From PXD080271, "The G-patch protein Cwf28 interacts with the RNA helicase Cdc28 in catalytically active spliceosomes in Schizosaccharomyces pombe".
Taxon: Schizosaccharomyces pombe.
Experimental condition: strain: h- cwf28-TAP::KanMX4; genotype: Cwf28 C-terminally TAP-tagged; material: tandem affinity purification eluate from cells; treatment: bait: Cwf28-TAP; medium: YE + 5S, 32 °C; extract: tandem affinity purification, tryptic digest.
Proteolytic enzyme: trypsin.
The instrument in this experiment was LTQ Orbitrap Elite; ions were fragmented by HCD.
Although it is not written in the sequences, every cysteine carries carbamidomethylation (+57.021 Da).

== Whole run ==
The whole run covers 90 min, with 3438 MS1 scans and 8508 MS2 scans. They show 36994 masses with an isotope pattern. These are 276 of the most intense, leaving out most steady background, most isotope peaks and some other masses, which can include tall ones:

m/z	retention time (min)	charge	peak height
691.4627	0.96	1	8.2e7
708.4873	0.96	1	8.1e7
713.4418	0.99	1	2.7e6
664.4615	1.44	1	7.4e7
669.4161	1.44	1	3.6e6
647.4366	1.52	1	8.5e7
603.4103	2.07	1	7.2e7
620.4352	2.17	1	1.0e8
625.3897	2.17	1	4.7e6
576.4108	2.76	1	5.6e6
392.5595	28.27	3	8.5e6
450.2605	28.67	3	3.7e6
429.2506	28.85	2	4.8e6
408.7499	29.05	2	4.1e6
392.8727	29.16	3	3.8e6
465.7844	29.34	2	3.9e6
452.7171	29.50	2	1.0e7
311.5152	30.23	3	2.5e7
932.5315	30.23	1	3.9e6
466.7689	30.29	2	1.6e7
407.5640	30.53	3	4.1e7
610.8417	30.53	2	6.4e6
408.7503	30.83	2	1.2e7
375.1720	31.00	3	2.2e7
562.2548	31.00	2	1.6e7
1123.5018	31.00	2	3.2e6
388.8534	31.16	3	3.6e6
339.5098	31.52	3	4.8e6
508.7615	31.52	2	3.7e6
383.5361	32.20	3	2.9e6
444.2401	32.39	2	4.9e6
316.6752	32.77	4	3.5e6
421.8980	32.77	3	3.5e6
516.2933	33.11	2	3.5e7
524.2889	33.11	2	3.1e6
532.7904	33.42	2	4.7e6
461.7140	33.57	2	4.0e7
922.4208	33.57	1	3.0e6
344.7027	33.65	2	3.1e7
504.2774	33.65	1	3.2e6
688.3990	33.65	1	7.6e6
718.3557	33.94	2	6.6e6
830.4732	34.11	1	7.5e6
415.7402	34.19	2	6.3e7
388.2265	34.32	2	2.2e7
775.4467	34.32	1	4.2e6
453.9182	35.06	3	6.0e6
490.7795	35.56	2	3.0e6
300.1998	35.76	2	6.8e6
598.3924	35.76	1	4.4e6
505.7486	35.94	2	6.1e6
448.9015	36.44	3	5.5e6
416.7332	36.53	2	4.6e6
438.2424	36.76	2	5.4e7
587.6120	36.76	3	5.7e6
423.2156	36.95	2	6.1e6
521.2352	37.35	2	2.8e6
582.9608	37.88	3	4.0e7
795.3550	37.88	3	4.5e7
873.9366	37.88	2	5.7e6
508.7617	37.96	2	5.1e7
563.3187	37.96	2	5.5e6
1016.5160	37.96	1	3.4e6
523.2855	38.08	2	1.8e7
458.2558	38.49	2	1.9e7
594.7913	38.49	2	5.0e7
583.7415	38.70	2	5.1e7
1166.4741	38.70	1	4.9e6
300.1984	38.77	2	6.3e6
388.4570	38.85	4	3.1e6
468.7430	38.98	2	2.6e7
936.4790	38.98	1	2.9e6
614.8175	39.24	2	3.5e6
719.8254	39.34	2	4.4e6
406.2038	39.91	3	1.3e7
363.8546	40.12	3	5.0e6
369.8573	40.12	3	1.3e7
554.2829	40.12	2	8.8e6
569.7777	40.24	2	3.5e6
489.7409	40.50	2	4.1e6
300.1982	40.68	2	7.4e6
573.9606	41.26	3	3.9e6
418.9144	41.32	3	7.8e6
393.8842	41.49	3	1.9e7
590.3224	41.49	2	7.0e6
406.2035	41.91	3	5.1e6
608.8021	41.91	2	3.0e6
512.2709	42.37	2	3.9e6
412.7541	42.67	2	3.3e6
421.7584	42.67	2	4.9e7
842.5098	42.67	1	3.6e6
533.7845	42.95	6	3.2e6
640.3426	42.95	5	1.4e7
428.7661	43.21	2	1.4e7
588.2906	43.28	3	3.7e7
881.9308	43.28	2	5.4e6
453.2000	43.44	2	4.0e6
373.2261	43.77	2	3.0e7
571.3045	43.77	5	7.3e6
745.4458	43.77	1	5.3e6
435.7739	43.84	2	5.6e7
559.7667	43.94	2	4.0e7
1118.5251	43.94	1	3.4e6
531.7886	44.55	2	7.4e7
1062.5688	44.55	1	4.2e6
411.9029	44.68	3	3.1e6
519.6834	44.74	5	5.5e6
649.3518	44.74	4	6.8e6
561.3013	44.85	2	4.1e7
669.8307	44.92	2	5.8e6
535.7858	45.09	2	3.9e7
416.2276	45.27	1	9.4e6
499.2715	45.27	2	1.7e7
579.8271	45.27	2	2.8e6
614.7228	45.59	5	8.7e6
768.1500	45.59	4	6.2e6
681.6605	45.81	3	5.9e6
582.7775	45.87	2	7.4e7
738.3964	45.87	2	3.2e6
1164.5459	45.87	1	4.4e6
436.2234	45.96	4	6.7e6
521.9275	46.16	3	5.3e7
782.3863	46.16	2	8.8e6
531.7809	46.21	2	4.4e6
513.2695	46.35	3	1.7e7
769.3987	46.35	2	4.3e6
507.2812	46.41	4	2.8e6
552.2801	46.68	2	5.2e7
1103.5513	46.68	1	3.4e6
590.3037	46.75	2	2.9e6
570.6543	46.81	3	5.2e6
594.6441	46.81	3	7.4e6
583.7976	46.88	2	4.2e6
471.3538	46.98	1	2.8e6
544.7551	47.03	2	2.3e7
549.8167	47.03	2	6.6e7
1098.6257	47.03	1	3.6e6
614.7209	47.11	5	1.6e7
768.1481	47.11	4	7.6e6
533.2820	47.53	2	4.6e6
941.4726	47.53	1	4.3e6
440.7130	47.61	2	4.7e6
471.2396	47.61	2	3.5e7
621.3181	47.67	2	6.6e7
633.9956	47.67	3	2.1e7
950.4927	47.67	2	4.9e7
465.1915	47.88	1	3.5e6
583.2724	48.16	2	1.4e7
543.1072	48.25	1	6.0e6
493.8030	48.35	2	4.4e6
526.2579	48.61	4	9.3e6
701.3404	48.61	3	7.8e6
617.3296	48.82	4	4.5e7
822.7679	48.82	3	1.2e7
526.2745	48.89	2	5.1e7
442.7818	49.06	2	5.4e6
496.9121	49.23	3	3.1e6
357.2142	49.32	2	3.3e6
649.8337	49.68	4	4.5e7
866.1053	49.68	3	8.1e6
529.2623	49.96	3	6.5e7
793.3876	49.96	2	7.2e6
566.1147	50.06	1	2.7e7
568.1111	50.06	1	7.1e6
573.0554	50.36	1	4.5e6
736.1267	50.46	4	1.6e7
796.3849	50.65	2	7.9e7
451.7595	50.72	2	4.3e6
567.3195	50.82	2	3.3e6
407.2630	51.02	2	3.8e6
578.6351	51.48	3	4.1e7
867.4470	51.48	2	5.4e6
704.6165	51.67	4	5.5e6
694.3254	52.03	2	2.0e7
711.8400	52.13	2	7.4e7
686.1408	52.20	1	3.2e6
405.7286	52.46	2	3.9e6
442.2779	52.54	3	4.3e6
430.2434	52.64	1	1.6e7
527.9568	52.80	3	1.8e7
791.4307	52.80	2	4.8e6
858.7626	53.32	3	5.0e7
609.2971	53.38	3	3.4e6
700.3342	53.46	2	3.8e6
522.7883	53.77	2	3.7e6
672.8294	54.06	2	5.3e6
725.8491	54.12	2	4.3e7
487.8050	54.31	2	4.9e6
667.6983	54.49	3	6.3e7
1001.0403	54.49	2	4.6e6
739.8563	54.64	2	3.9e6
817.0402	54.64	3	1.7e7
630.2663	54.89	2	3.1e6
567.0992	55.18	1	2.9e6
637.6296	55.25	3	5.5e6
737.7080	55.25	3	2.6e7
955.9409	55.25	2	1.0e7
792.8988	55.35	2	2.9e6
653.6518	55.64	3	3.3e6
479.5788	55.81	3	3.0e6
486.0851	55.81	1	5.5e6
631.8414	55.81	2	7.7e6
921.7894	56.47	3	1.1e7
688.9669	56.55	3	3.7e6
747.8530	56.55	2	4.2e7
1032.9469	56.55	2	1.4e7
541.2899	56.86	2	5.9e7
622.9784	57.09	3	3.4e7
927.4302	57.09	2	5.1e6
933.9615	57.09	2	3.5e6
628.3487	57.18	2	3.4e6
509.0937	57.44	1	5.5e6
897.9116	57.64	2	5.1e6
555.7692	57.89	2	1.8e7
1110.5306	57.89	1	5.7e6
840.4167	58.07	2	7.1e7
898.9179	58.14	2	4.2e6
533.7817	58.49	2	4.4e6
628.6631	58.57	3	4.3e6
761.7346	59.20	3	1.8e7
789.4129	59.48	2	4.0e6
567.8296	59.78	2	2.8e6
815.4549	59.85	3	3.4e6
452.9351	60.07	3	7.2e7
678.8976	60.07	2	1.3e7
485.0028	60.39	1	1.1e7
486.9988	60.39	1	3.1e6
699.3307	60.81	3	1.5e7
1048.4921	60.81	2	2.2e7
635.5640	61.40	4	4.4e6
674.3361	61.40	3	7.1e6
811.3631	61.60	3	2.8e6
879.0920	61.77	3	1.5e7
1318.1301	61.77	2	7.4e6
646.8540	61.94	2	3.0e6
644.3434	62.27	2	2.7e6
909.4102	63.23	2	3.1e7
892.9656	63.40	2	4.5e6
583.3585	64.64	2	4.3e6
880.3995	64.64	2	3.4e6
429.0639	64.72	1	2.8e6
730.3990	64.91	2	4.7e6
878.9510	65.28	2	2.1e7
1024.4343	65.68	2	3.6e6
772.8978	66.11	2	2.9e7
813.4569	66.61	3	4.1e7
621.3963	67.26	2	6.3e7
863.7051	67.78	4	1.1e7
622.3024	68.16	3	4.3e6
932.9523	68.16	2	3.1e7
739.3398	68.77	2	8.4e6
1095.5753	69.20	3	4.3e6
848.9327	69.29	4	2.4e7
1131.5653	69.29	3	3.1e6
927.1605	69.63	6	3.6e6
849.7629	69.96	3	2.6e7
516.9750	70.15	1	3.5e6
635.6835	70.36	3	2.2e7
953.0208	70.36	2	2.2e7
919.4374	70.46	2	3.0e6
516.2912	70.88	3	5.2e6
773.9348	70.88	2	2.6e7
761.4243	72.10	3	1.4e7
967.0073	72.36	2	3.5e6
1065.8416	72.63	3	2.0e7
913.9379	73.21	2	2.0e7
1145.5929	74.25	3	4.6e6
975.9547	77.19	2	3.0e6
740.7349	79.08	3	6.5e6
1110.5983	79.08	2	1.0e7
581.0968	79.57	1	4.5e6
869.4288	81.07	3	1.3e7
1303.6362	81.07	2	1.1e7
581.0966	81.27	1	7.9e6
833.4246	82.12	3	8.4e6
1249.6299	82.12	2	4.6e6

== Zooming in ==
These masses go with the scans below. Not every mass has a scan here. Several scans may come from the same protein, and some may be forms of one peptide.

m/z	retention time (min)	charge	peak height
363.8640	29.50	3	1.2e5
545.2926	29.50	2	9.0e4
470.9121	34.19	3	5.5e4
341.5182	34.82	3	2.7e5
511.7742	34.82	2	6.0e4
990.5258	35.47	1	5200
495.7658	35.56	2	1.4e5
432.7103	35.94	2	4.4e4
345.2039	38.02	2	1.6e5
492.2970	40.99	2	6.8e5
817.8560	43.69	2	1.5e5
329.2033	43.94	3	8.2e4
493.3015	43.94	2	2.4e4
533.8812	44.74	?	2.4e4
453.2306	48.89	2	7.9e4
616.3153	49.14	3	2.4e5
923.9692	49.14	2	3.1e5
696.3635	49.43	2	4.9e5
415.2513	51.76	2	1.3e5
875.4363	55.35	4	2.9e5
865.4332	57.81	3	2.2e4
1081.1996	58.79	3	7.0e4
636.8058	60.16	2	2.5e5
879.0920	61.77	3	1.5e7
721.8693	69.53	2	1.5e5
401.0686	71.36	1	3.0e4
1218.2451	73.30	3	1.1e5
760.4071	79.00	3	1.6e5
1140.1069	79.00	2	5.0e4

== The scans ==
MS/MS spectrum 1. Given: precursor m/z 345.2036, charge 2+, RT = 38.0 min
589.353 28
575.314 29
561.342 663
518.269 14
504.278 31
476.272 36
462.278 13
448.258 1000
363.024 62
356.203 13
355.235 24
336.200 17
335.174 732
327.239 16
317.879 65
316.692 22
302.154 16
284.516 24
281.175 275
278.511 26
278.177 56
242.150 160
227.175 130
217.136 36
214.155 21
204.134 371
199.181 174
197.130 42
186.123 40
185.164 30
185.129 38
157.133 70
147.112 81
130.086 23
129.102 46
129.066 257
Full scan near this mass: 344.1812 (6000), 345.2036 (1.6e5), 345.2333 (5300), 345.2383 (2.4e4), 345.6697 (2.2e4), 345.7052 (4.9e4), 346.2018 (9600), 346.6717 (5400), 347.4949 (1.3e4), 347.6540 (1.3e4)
Peak assignments: 147.11: y1, 204.13: y2, 335.17: y3, 448.26: y4, 561.34: y5, 281.18: y5^2, 316.69: y6^2, 129.07: b2, 242.15: b3, 355.24: b4, 129.10: y1-18, 130.09: y1-17, 186.12: y2-18, 214.16: a3, 327.24: a4, 336.20: parent-18^2, 157.13: internal-AI-28, 185.13: internal-AI, 199.18: internal-II-28, 227.18: internal-II, 302.15: internal-IMG
Assignment: GAIIMGK [0.99]

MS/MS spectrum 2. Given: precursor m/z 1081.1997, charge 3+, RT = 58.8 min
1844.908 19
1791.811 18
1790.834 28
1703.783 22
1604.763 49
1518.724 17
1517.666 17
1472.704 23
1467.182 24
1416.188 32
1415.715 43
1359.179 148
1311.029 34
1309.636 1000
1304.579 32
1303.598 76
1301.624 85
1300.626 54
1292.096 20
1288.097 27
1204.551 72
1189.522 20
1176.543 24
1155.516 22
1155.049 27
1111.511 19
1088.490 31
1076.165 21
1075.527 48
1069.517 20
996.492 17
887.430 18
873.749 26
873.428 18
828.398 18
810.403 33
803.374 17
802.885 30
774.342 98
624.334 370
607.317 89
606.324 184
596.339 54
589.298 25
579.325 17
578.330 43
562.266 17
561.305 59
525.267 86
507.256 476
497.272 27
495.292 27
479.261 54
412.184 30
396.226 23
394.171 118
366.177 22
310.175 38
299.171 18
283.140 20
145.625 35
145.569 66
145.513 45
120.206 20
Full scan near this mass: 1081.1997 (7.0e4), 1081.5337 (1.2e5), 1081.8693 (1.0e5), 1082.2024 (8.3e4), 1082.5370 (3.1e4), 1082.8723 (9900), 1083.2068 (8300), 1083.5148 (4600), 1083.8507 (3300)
Peak assignments: 310.18: y2, 562.27: y4, 774.34: y6, 887.43: y7, 1088.49: y9, 1303.60: y11, 1604.76: y14, 802.89: y14^2, 1790.83: y16, 1111.51: y21^2, 1204.55: y23^2, 1309.64: y25^2, 1359.18: y26^2, 1415.72: y27^2, 1472.70: y28^2, 412.18: b4, 525.27: b5, 624.33: b6, 1300.63: y25-18^2, 394.17: b4-18, 507.26: b5-18, 606.32: b6-18, 607.32: b6-17, 497.27: a5, 596.34: a6, 1075.53: parent-17^3, 283.14: internal-PAN, 299.17: internal-ANL, 396.23: internal-PANL, 495.29: internal-PANLV
Assignment: EPANLVPLGESGSSLSVSTINTSNLPDHDYK [0.90]

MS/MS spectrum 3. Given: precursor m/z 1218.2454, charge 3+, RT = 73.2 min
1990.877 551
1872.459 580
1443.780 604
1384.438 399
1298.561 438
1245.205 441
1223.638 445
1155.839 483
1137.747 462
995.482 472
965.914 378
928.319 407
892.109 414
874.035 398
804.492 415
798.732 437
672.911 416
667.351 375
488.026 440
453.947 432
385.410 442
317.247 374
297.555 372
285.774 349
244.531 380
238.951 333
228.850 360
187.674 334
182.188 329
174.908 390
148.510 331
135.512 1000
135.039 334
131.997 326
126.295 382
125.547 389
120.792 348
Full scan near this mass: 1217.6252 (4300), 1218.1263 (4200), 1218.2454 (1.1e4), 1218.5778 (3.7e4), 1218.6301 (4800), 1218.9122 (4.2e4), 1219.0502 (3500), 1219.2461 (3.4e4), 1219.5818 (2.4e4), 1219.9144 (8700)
Peak assignments: none made
Assignment: unknown

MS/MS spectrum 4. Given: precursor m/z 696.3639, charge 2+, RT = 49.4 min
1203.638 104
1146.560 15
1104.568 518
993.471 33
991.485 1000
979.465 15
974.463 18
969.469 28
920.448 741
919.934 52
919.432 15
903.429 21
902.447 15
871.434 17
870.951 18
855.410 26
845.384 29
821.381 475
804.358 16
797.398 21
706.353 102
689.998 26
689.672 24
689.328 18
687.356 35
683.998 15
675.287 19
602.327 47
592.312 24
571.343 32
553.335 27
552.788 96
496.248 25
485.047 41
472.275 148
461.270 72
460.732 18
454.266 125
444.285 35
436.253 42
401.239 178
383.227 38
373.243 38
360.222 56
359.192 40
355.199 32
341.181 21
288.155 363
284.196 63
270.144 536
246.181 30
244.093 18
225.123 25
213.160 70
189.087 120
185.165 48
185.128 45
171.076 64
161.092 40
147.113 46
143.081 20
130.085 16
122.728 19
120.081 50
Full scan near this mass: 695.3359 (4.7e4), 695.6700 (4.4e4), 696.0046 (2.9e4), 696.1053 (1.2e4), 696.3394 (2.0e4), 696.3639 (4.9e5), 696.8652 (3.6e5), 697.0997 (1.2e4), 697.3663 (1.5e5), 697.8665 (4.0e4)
Peak assignments: 147.11: y1, 246.18: y2, 360.22: y3, 461.27: y4, 592.31: y5, 706.35: y6, 821.38: y7, 920.45: y8, 460.73: y8^2, 991.49: y9, 496.25: y9^2, 1104.57: y10, 552.79: y10^2, 1203.64: y11, 602.33: y11^2, 189.09: b2, 288.16: b3, 401.24: b4, 472.28: b5, 571.34: b6, 130.09: y1-17, 689.33: y6-17, 804.36: y7-17, 902.45: y8-18, 903.43: y8-17, 974.46: y9-17, 171.08: b2-18, 270.14: b3-18, 383.23: b4-18, 454.27: b5-18, 553.34: b6-18, 161.09: a2, 373.24: a4, 687.36: parent-18^2, 185.13: internal-LA, 185.17: internal-VL-28, 213.16: internal-VL, 284.20: internal-VLA
Assignment: STVLAVDNMTNVK [0.99]

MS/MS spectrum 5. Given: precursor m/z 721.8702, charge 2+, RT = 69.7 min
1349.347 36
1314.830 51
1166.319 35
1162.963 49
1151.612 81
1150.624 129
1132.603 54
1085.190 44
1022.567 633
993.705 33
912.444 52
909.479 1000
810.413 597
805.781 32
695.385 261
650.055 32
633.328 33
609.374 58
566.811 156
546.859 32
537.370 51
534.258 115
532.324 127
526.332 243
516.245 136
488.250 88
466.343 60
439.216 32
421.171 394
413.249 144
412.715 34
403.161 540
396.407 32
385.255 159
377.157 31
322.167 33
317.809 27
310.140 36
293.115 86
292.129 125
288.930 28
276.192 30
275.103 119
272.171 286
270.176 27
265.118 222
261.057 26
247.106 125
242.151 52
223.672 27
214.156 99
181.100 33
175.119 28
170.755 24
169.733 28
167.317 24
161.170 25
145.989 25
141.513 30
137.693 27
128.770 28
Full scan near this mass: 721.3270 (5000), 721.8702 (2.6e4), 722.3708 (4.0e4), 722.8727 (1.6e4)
Peak assignments: 175.12: y1, 272.17: y2, 385.26: y3, 532.32: y4, 695.39: y5, 810.41: y6, 909.48: y7, 1022.57: y8, 1150.62: y9, 293.12: b2, 421.17: b3, 534.26: b4, 633.33: b5, 566.81: y9-18^2, 275.10: b2-18, 403.16: b3-18, 516.25: b4-18, 265.12: a2, 214.16: internal-QI-28, 242.15: internal-QI, 292.13: internal-YQ
Assignment: EYQIVDYFLPR [0.99]

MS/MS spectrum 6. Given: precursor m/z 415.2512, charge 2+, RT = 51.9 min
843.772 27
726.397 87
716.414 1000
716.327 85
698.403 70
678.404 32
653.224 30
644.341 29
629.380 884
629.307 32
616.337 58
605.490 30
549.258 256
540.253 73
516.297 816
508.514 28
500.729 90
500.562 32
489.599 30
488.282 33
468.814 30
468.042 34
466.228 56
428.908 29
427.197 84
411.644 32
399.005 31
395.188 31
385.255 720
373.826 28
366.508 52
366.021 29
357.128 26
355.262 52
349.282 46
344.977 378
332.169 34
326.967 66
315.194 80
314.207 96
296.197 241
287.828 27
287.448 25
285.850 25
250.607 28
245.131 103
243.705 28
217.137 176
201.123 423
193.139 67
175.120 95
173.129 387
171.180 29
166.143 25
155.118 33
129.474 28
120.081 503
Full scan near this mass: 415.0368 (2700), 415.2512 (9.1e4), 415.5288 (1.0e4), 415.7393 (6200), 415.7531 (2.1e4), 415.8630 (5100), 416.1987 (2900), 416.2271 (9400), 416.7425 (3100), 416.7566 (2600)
Peak assignments: 175.12: y1, 385.26: y3, 516.30: y4, 629.38: y5, 315.19: y5^2, 716.41: y6, 201.12: b2, 314.21: b3, 698.40: y6-18, 296.20: b3-18, 173.13: a2, 217.14: internal-IM-28, 245.13: internal-IM
Assignment: LSIMPIR [0.98]

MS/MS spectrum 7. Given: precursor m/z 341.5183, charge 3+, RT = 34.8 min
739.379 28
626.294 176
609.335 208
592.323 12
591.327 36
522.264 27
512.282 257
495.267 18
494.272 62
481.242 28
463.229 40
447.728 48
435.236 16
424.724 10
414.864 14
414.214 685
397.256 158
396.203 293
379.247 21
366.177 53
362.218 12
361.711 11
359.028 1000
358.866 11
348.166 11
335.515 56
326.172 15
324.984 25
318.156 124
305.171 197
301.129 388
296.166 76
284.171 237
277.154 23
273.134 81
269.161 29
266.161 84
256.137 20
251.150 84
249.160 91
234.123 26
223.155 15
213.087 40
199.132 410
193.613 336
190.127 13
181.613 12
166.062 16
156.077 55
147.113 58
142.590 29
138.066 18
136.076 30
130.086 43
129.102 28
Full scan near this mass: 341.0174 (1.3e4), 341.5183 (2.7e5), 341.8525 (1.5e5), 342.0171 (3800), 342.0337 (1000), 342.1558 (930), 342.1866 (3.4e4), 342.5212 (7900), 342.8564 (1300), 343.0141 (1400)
Peak assignments: 147.11: y1, 284.17: y2, 142.59: y2^2, 397.26: y3, 199.13: y3^2, 512.28: y4, 609.34: y5, 305.17: y5^2, 361.71: y6^2, 301.13: b2, 414.21: b3, 256.14: b4^2, 626.29: b5, 739.38: b6, 129.10: y1-18, 130.09: y1-17, 266.16: y2-18, 379.25: y3-18, 494.27: y4-18, 591.33: y5-18, 296.17: y5-18^2, 396.20: b3-18, 273.13: a2, 335.52: parent-18^3, 213.09: internal-PD, 223.16: internal-LH-28, 249.16: internal-YI-28, 251.15: internal-LH, 277.15: internal-YI, 326.17: internal-IPD, 366.18: internal-DLH, 463.23: internal-PDLH, 136.08: Y immonium
Assignment: HYIPDLHK [0.99]

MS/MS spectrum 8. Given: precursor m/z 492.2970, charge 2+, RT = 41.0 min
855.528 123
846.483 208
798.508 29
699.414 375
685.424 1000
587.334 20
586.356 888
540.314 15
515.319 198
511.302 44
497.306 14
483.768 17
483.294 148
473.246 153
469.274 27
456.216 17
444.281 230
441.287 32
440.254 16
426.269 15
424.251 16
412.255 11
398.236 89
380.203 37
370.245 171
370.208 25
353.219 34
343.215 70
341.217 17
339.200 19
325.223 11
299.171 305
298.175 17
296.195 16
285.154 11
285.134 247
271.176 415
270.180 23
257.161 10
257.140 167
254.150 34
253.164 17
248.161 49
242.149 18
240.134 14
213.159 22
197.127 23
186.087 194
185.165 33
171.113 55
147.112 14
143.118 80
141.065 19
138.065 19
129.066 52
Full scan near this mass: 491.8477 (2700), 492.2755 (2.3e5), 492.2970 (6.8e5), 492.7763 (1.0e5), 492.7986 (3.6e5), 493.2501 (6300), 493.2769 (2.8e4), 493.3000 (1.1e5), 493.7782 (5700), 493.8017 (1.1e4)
Peak assignments: 147.11: y1, 248.16: y2, 444.28: y4, 515.32: y5, 586.36: y6, 685.42: y7, 343.22: y7^2, 798.51: y8, 855.53: y9, 129.07: b2, 186.09: b3, 299.17: b4, 398.24: b5, 469.27: b6, 540.31: b7, 426.27: y4-18, 497.31: y5-18, 271.18: a4, 370.25: a5, 483.29: parent-18^2, 143.12: internal-GL-28, 171.11: internal-GL, 185.17: internal-LV-28, 197.13: internal-PV, 213.16: internal-LV, 240.13: internal-AAP, 242.15: internal-AGL, 270.18: internal-GLV, 298.18: internal-PVT, 339.20: internal-VAAP, 341.22: internal-AGLV
Assignment: GAGLVAAPVTK [0.99]
Likely also present: HFLLPSNR, 2+, precursor 492.27. Ions: 285.13: b2, 473.25: y4, 511.30: b4, 699.41: y6, 846.48: y7

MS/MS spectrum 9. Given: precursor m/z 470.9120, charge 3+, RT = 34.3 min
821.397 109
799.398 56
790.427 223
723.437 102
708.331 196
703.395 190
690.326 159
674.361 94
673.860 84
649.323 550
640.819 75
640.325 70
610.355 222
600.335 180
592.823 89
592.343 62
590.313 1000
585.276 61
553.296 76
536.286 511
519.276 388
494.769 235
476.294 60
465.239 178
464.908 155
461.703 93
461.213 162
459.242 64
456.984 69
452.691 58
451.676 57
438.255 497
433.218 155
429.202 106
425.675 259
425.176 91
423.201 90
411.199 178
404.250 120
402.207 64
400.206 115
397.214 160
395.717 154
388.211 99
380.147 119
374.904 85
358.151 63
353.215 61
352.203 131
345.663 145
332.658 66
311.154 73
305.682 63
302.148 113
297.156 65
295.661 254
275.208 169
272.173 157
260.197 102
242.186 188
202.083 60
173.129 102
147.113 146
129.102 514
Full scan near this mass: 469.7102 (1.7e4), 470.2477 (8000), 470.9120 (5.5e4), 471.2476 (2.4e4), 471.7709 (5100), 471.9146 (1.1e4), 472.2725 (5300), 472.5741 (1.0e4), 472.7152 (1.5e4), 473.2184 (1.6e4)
Peak assignments: 147.11: y1, 275.21: y2, 404.25: y3, 519.28: y4, 590.31: y5, 295.66: y5^2, 703.40: y6, 352.20: y6^2, 790.43: y7, 395.72: y7^2, 494.77: y9^2, 585.28: y10^2, 649.32: y11^2, 433.22: y11^3, 242.19: b2, 423.20: b3, 311.15: b5^2, 708.33: b6, 129.10: y1-18, 536.29: y10-98^2, 600.34: y11-98^2, 302.15: b5-18^2, 610.36: b6-98, 690.33: b6-18, 305.68: b6-98^2, 345.66: b6-18^2, 723.44: b7-98, 402.21: b7-18^2, 438.26: parent-98^3, 464.91: parent-18^3, 465.24: parent-17^3
Assignment: IKT[Phospho]PTSLADEKK [0.99]

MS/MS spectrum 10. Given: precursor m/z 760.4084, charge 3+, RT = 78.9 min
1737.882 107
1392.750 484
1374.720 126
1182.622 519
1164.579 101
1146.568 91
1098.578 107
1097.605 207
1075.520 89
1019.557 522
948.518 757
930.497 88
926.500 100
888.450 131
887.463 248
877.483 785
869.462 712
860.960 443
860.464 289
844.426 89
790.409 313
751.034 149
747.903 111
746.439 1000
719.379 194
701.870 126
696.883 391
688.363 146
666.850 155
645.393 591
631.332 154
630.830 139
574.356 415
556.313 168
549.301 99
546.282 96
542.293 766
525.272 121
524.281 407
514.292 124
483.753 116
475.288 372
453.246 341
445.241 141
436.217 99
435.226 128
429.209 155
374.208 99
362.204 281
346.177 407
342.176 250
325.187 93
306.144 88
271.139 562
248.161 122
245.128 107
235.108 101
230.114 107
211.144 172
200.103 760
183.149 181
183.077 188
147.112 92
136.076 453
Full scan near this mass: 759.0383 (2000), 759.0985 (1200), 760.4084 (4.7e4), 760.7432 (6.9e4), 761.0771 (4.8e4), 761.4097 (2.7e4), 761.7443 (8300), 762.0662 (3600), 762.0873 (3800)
Peak assignments: 147.11: y1, 248.16: y2, 362.20: y3, 475.29: y4, 574.36: y5, 645.39: y6, 746.44: y7, 877.48: y8, 948.52: y9, 1019.56: y10, 1182.62: y11, 1392.75: y13, 696.88: y13^2, 869.46: y16^2, 200.10: b2, 271.14: b3, 342.18: b4, 429.21: b5, 542.29: b6, 887.46: b9, 1097.61: b11, 860.46: y8-17, 930.50: y9-18, 688.36: y13-17^2, 860.96: y16-17^2, 183.08: b2-17, 524.28: b6-18, 525.27: b6-17, 183.15: internal-LP-28, 211.14: internal-LP, 230.11: internal-AAS, 235.11: internal-YA, 245.13: internal-PF, 306.14: internal-YAA, 346.18: internal-PFT, 374.21: internal-PIY, 445.24: internal-SLPF, 556.31: internal-PFTPI, 719.38: internal-PFTPIY, 136.08: Y immonium
Assignment: AQAASLPFTPIYAAMTAVINTK [0.99]

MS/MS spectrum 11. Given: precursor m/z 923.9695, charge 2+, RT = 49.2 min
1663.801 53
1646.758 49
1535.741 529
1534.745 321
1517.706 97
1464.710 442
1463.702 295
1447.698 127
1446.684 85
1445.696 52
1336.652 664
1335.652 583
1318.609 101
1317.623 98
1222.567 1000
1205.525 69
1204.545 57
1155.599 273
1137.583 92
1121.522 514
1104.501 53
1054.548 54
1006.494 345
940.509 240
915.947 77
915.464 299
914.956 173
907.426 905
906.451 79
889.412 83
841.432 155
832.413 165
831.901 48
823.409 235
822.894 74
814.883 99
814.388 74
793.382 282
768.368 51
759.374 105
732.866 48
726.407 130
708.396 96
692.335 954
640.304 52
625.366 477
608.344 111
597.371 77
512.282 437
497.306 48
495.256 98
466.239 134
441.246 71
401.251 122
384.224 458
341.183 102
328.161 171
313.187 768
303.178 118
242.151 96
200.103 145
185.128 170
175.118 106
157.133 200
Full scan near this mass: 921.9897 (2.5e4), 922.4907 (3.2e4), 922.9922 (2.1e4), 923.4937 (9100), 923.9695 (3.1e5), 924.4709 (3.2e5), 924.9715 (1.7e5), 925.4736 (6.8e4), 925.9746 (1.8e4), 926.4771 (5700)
Peak assignments: 175.12: y1, 303.18: y2, 466.24: y3, 692.34: y5, 793.38: y6, 907.43: y7, 1006.49: y8, 1121.52: y9, 1222.57: y10, 1335.65: y11, 1463.70: y12, 1534.75: y13, 831.90: y14^2, 185.13: b2, 313.19: b3, 384.22: b4, 512.28: b5, 625.37: b6, 726.41: b7, 841.43: b8, 940.51: b9, 1054.55: b10, 1155.60: b11, 889.41: y7-18, 1104.50: y9-17, 1445.70: y12-18, 1446.68: y12-17, 822.89: y14-18^2, 495.26: b5-17, 608.34: b6-17, 708.40: b7-18, 1137.58: b11-18, 157.13: a2, 597.37: a6, 914.96: parent-18^2, 200.10: internal-QA, 242.15: internal-LQ, 328.16: internal-QAQ, 441.25: internal-LQAQ, 915.46: parent-18^2 13C, 1336.65: y11 13C, 1447.70: y12-17 13C, 1464.71: y12 13C, 1535.74: y13 13C
Assignment: ALQAQLTDVNTPEYQR [0.99]

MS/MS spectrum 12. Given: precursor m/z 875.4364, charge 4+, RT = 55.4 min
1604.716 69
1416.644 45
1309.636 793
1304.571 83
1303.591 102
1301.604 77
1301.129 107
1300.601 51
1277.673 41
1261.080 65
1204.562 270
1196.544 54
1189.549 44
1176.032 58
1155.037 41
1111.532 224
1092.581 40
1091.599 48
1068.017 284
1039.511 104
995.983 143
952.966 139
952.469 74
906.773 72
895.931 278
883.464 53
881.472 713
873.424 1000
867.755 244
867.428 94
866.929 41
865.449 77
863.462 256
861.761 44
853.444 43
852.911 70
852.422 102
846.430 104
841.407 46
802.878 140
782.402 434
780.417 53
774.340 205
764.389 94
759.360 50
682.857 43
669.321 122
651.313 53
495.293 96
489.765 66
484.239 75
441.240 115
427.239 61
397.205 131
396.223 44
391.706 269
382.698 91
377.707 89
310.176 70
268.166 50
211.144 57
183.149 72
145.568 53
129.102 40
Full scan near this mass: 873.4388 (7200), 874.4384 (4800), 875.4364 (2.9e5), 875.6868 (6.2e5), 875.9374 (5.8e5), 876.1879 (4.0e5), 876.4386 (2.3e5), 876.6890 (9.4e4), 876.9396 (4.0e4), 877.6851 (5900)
Compared with scan 2, this peptide measures about 257.14 Da heavier. Shared peaks include that scan's y2, y6, y11, y14^2, y21^2, y23^2 and y25^2. Moved by the same mass: scan 2's b4 to 669.32 (b6 here), b5 to 782.40 (b7 here), b6 to 881.47 (b8 here).
Peak assignments: 310.18: y2, 774.34: y6, 1189.55: y10, 1303.59: y11, 759.36: y13^2, 802.88: y14^2, 852.42: y15^2, 895.93: y16^2, 952.47: y17^2, 995.98: y18^2, 1039.51: y19^2, 1068.02: y20^2, 1111.53: y21^2, 1204.56: y23^2, 1309.64: y25^2, 873.42: y25^3, 484.24: b4, 669.32: b6, 782.40: b7, 391.71: b7^2, 881.47: b8, 441.24: b8^2, 489.77: b9^2, 1091.60: b10, 1277.67: b12, 682.86: b13^2, 129.10: y1-18, 1301.13: y25-17^2, 651.31: b6-18, 764.39: b7-18, 382.70: b7-18^2, 863.46: b8-18, 846.43: b17-17^2, 183.15: internal-PL-28, 211.14: internal-PL, 268.17: internal-PLG, 396.22: internal-PANL, 397.21: internal-PLGE, 495.29: internal-PANLV, 952.97: y17^2 13C
Assignment: EKEPANLVPLGESGSSLSVSTINTSNLPDHDYK [0.99]

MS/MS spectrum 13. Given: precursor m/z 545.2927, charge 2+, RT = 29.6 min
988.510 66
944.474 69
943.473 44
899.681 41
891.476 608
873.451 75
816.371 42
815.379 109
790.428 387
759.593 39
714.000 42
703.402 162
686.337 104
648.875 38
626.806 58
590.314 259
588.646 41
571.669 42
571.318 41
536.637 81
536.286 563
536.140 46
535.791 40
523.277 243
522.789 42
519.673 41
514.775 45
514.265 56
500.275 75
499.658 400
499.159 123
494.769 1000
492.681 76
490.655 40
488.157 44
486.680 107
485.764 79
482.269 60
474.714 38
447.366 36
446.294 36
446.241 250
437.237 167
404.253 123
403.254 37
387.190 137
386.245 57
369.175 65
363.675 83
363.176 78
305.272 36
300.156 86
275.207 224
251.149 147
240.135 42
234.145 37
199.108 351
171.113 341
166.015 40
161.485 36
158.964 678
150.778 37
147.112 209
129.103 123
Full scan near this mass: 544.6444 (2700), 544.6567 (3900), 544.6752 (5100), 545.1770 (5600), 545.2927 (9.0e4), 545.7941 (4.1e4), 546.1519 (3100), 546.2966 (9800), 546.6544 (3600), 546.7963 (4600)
Against scan 9, the neutral mass is about 321.14 Da lighter. Recurring here: that scan's y1, y2, y3, y5, y6, y7 and y9^2. Shifted by that mass: that scan's b6 to 387.19 (b4 here).
Peak assignments: 147.11: y1, 275.21: y2, 404.25: y3, 590.31: y5, 703.40: y6, 790.43: y7, 891.48: y8, 446.24: y8^2, 494.77: y9^2, 199.11: b2, 300.16: b3, 387.19: b4, 500.28: b5, 571.32: b6, 686.34: b7, 815.38: b8, 943.47: b9, 129.10: y1-18, 386.25: y3-18, 437.24: y8-18^2, 485.76: y9-18^2, 369.18: b4-18, 482.27: b5-18, 171.11: a2, 536.29: parent-18^2
Assignment: TPTSLADEKK [0.99]

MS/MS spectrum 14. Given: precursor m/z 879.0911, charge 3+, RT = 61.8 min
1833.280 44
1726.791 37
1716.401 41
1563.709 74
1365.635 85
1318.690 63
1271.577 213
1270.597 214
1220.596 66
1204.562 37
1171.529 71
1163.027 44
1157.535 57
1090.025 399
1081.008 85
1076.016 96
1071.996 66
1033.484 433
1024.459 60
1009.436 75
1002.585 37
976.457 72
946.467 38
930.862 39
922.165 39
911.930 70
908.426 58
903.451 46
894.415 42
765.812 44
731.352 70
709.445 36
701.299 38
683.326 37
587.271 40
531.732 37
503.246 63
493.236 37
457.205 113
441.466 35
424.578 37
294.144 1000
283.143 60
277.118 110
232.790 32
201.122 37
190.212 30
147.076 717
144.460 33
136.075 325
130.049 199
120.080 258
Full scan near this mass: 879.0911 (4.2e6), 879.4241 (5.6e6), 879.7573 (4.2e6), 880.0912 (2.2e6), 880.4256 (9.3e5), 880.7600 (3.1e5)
Peak assignments: none made
Assignment: not identified

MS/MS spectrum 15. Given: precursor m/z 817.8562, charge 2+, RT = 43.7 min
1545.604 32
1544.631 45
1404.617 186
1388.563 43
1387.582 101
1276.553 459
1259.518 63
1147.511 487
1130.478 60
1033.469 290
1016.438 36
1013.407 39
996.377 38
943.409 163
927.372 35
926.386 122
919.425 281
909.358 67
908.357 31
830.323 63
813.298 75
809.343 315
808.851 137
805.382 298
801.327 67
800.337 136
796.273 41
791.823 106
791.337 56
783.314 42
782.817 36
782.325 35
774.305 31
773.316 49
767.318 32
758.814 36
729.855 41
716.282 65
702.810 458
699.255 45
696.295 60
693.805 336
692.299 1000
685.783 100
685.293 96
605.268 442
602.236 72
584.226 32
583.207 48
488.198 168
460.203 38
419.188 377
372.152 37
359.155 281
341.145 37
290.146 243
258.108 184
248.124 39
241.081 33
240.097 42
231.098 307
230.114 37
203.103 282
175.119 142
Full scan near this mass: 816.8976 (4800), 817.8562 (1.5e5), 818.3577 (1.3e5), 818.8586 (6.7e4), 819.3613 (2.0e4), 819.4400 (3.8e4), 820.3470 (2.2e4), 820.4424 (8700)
Peak assignments: 175.12: y1, 290.15: y2, 419.19: y3, 605.27: y4, 692.30: y5, 805.38: y6, 919.43: y7, 1033.47: y8, 1147.51: y9, 1276.55: y10, 1404.62: y11, 702.81: y11^2, 231.10: b2, 359.16: b3, 488.20: b4, 602.24: b5, 716.28: b6, 830.32: b7, 943.41: b8, 1016.44: y8-17, 1130.48: y9-17, 1259.52: y10-17, 1387.58: y11-17, 693.81: y11-18^2, 758.81: y12-17^2, 341.15: b3-18, 584.23: b5-18, 699.26: b6-17, 813.30: b7-17, 926.39: b8-17, 1013.41: b9-17, 203.10: a2, 460.20: a4, 808.85: parent-18^2, 809.34: parent-17^2, 230.11: internal-EQ-28, 240.10: internal-EQ-18, 258.11: internal-EQ, 372.15: internal-QEN
Assignment: TEQENNNLSWEDR [0.99]

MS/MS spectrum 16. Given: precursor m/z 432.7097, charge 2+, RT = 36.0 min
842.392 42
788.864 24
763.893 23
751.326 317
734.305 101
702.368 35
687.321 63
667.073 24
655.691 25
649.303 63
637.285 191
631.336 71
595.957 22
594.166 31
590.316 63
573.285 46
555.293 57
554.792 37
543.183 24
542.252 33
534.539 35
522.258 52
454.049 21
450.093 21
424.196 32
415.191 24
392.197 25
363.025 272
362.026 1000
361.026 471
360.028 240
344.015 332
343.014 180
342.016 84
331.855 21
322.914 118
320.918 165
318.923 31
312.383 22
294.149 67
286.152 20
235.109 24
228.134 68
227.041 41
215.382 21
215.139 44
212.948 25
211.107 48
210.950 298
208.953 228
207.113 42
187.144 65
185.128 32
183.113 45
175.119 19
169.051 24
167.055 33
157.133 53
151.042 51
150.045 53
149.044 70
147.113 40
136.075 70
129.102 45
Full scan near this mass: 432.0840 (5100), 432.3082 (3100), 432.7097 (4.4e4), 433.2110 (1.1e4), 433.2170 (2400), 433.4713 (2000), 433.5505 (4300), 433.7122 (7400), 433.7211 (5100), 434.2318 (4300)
Peak assignments: 147.11: y1, 294.15: y2, 522.26: y4, 637.29: y5, 751.33: y6, 228.13: b2, 129.10: y1-18, 573.29: y5-64, 734.31: y6-17, 211.11: b2-17, 424.20: parent-17^2
Assignment: LNDEVM[Oxidation]K [0.99]

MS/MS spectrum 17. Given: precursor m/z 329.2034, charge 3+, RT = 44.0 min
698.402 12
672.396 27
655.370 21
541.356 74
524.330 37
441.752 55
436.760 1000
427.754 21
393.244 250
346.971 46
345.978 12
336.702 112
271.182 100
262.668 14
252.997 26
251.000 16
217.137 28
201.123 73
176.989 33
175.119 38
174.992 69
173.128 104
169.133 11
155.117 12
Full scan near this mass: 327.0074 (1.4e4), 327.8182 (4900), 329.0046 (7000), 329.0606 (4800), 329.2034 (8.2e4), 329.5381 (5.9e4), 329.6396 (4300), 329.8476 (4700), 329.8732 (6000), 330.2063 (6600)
Compared with scan 6, this peptide measures about 156.10 Da heavier. The peaks in common include that scan's b2 and y1. Shifted by that mass, divided by the ion's charge: that scan's y3 to 541.36 (y4 here), y4 to 672.40 (y5 here), y5^2 to 393.24 (y6^2 here).
Peak assignments: 175.12: y1, 541.36: y4, 271.18: y4^2, 672.40: y5, 336.70: y5^2, 393.24: y6^2, 436.76: y7^2, 201.12: b2, 524.33: y4-17, 262.67: y4-17^2, 655.37: y5-17, 427.75: y7-18^2, 173.13: a2
Assignment: LSIMPIRR [0.99]

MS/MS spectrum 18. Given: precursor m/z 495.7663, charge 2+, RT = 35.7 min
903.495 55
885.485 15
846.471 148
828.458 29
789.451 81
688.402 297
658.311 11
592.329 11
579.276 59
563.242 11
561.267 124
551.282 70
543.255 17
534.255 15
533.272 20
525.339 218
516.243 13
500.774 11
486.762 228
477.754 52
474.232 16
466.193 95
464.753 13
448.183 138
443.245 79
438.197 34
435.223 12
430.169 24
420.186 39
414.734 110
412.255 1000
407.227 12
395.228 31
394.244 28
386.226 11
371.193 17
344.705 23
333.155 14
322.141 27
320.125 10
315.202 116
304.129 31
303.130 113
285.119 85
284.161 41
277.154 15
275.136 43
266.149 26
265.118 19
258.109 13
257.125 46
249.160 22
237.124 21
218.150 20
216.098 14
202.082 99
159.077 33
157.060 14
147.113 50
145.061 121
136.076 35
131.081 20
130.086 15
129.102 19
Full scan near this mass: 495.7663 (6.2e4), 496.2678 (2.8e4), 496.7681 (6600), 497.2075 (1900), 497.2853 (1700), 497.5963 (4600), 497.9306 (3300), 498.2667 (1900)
Peak assignments: 147.11: y1, 218.15: y2, 315.20: y3, 412.26: y4, 525.34: y5, 688.40: y6, 344.71: y6^2, 789.45: y7, 395.23: y7^2, 846.47: y8, 903.50: y9, 145.06: b2, 202.08: b3, 303.13: b4, 466.19: b5, 579.28: b6, 129.10: y1-18, 130.09: y1-17, 394.24: y4-18, 386.23: y7-18^2, 828.46: y8-18, 414.73: y8-18^2, 885.49: y9-18, 443.25: y9-18^2, 285.12: b4-18, 448.18: b5-18, 561.27: b6-18, 275.14: a4, 438.20: a5, 551.28: a6, 486.76: parent-18^2, 131.08: internal-GT-28, 159.08: internal-GT, 216.10: internal-GGT, 237.12: internal-TY-28, 249.16: internal-YI-28, 265.12: internal-TY, 266.15: internal-PPA, 277.15: internal-YI, 304.13: internal-GTY-18, 322.14: internal-GTY, 435.22: internal-GTYI, 136.08: Y immonium
Assignment: SGGTYIPPAK [0.99]

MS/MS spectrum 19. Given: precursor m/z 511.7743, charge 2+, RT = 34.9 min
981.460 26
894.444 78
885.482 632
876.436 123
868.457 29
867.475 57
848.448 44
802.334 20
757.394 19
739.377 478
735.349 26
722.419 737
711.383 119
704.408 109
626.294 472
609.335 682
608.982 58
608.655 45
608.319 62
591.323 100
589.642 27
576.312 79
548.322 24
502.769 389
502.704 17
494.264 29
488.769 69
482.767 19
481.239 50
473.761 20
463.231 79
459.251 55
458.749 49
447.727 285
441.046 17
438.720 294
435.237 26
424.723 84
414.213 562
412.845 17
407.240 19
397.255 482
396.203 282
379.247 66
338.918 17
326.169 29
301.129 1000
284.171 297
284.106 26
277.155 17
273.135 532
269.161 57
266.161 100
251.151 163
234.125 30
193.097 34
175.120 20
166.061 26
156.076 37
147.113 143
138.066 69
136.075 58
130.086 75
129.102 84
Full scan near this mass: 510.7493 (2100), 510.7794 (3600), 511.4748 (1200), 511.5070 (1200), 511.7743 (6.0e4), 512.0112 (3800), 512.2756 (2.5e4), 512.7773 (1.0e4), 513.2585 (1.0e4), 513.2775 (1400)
The same neutral mass as scan 7, at another charge and at about the same time. The peaks in common include that scan's b2, b3, b5, b6, y1, y2, y3 and y5.
Peak assignments: 147.11: y1, 284.17: y2, 397.26: y3, 609.34: y5, 722.42: y6, 885.48: y7, 301.13: b2, 414.21: b3, 626.29: b5, 739.38: b6, 876.44: b7, 438.72: b7^2, 129.10: y1-18, 130.09: y1-17, 266.16: y2-18, 379.25: y3-18, 591.32: y5-18, 704.41: y6-18, 867.48: y7-18, 868.46: y7-17, 396.20: b3-18, 273.14: a2, 711.38: a6, 502.77: parent-18^2, 251.15: internal-LH, 277.16: internal-YI, 326.17: internal-IPD, 463.23: internal-PDLH, 136.08: Y immonium
Assignment: HYIPDLHK [0.99]

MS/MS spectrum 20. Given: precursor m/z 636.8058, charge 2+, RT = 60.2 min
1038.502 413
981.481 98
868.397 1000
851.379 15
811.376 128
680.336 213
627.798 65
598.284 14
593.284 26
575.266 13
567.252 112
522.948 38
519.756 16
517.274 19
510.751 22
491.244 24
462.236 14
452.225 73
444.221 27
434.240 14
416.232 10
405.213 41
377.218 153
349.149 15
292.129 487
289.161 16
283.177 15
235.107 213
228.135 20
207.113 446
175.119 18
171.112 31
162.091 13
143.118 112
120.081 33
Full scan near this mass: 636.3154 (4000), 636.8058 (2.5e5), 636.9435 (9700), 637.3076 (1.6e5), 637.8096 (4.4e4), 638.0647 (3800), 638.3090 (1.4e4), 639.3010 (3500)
Peak assignments: 175.12: y1, 289.16: y2, 452.23: y3, 567.25: y4, 680.34: y5, 811.38: y6, 868.40: y7, 981.48: y8, 491.24: y8^2, 1038.50: y9, 519.76: y9^2, 235.11: b2, 292.13: b3, 405.21: b4, 462.24: b5, 510.75: y9-18^2, 444.22: b5-18, 575.27: b6-18, 207.11: a2, 377.22: a4, 434.24: a5, 627.80: parent-18^2, 143.12: internal-GI-28, 171.11: internal-GI, 228.14: internal-GIG, 120.08: F immonium
Assignment: SFGIGMLDYNR [0.99]

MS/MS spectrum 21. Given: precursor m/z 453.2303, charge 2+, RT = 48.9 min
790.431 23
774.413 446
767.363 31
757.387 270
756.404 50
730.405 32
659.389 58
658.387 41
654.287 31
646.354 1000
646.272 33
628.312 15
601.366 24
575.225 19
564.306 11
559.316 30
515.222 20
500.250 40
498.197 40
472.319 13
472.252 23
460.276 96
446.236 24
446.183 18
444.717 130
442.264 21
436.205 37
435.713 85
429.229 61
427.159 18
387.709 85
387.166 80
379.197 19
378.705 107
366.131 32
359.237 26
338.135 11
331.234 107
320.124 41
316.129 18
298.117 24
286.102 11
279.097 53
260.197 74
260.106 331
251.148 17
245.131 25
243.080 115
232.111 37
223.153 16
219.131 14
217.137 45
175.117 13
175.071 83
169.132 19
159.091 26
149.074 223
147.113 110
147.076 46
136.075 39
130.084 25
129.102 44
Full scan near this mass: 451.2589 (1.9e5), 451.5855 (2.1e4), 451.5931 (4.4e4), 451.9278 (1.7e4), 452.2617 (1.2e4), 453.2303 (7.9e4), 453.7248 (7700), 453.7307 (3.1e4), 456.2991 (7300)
Peak assignments: 147.11: y1, 260.20: y2, 331.23: y3, 460.28: y4, 646.35: y5, 774.41: y6, 387.71: y6^2, 260.11: b2, 446.18: b3, 575.23: b4, 129.10: y1-18, 130.08: y1-17, 442.26: y4-18, 756.40: y6-18, 757.39: y6-17, 378.71: y6-18^2, 379.20: y6-17^2, 243.08: b2-17, 232.11: a2, 444.72: parent-17^2, 298.12: internal-WE-18, 316.13: internal-WE, 387.17: internal-WEA, 500.25: internal-WEAL, 515.22: internal-QWEA, 159.09: W immonium
Assignment: MQWEALK [0.99]

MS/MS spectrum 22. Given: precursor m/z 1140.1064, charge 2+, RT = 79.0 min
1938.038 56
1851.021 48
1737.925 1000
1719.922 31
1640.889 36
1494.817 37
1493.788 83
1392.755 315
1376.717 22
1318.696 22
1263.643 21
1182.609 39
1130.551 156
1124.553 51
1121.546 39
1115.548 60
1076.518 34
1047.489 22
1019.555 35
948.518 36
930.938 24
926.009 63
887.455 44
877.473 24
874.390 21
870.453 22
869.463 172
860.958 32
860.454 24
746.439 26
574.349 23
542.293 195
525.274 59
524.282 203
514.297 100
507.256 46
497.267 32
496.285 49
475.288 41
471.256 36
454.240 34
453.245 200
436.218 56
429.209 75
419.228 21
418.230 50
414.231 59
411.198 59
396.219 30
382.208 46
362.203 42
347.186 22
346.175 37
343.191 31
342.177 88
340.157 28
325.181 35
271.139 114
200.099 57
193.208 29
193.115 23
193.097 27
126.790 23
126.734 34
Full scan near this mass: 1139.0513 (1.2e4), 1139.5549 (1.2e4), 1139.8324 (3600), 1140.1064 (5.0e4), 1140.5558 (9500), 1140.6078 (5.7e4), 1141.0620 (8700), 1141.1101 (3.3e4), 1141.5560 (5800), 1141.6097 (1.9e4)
The same neutral mass as scan 10, at another charge and at about the same time. The peaks in common include that scan's y5, y7, y8, y9, y10, y11, y13 and y16^2.
Peak assignments: 362.20: y3, 475.29: y4, 574.35: y5, 746.44: y7, 877.47: y8, 948.52: y9, 1019.56: y10, 1182.61: y11, 1392.76: y13, 1493.79: y14, 1640.89: y15, 1737.93: y16, 869.46: y16^2, 1851.02: y17, 926.01: y17^2, 1938.04: y18, 271.14: b3, 342.18: b4, 429.21: b5, 542.29: b6, 887.46: b9, 860.45: y8-17, 1719.92: y16-18, 860.96: y16-17^2, 411.20: b5-18, 524.28: b6-18, 514.30: a6, 346.18: internal-PFT, 419.23: internal-IYAA
Assignment: AQAASLPFTPIYAAMTAVINTK [0.99]

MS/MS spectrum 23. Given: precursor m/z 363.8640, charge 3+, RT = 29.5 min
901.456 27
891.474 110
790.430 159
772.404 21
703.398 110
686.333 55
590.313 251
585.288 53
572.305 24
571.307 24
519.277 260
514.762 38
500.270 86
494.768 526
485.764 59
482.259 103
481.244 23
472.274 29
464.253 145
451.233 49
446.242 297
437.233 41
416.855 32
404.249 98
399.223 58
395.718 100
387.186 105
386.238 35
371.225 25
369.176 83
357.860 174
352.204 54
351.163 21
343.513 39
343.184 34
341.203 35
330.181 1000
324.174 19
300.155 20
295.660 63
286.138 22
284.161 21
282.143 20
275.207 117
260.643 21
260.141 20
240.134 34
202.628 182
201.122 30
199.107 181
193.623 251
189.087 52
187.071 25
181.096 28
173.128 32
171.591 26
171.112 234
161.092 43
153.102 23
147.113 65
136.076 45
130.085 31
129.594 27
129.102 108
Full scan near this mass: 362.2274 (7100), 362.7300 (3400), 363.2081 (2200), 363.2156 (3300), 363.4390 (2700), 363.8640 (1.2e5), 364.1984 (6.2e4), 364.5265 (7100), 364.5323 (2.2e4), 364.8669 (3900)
Same neutral mass as scan 13, in a different charge state and at about the same time. The peaks in common include scan 13's y2, y3, y5, y6, y7, y8, y8^2 and y9^2.
Peak assignments: 147.11: y1, 275.21: y2, 404.25: y3, 202.63: y3^2, 519.28: y4, 260.14: y4^2, 590.31: y5, 295.66: y5^2, 703.40: y6, 352.20: y6^2, 790.43: y7, 395.72: y7^2, 891.47: y8, 446.24: y8^2, 494.77: y9^2, 330.18: y9^3, 199.11: b2, 300.16: b3, 387.19: b4, 500.27: b5, 571.31: b6, 686.33: b7, 129.10: y1-18, 130.09: y1-17, 129.59: y2-17^2, 386.24: y3-18, 193.62: y3-18^2, 572.31: y5-18, 437.23: y8-18^2, 485.76: y9-18^2, 181.10: b2-18, 282.14: b3-18, 369.18: b4-18, 482.26: b5-18, 171.11: a2, 472.27: a5, 357.86: parent-18^3, 161.09: internal-TS-28, 173.13: internal-SL-28, 187.07: internal-AD, 189.09: internal-TS, 201.12: internal-SL, 286.14: internal-PTS, 399.22: internal-PTSL, 585.29: internal-PTSLAD
Assignment: TPTSLADEKK [0.99]

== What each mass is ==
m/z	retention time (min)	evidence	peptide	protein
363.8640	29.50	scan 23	TPTSLADEKK	cwf22
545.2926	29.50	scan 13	TPTSLADEKK	cwf22
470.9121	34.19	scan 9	IKT[Phospho]PTSLADEKK	cwf22
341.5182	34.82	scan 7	HYIPDLHK	cwf22
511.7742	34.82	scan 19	HYIPDLHK	cwf22
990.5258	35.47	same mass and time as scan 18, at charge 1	SGGTYIPPAK	cwf22
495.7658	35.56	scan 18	SGGTYIPPAK	cwf22
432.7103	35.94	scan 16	LNDEVM[Oxidation]K	rps2
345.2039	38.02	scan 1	GAIIMGK	rps2
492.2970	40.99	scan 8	GAGLVAAPVTK	rps2
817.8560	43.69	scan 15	TEQENNNLSWEDR	cwf22
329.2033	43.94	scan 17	LSIMPIRR	rps2
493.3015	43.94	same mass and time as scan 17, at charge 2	LSIMPIRR	rps2
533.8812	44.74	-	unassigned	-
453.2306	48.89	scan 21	MQWEALK	cwf22
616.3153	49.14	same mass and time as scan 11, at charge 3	ALQAQLTDVNTPEYQR	cwf22
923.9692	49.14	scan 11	ALQAQLTDVNTPEYQR	cwf22
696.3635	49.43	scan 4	STVLAVDNMTNVK	cwf29
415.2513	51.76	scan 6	LSIMPIR	rps2
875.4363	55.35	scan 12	EKEPANLVPLGESGSSLSVSTINTSNLPDHDYK	cwf29
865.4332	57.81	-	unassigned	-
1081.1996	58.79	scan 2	EPANLVPLGESGSSLSVSTINTSNLPDHDYK	cwf29
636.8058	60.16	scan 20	SFGIGMLDYNR	cwf22
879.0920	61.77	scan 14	unassigned	-
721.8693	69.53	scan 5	EYQIVDYFLPR	rps2
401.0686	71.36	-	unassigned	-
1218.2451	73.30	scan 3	unassigned	-
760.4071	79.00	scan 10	AQAASLPFTPIYAAMTAVINTK	cwf22
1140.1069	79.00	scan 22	AQAASLPFTPIYAAMTAVINTK	cwf22

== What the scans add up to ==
- Scans 1, 5, 6, 8, 16 and 17: 6 peptides of Small ribosomal subunit protein uS5 (rps2, O74892). These scans cover residues 64-81, 126-140 and 174-184 of its 253 residues.
- Scans 2, 4 and 12: 3 peptides of U2 snRNP component ist3 (cwf29, O94290). These scans cover residues 84-96 and 116-148 of its 217 residues.
- Scans 7, 9, 10, 11, 13, 15, 18, 19, 20, 21, 22 and 23: 9 peptides of Pre-mRNA-splicing factor cwf22 (cwf22, Q9P6R9). These scans cover residues 7-17, 36-56, 60-71, 90-99, 102-124 and 165-186 of its 887 residues.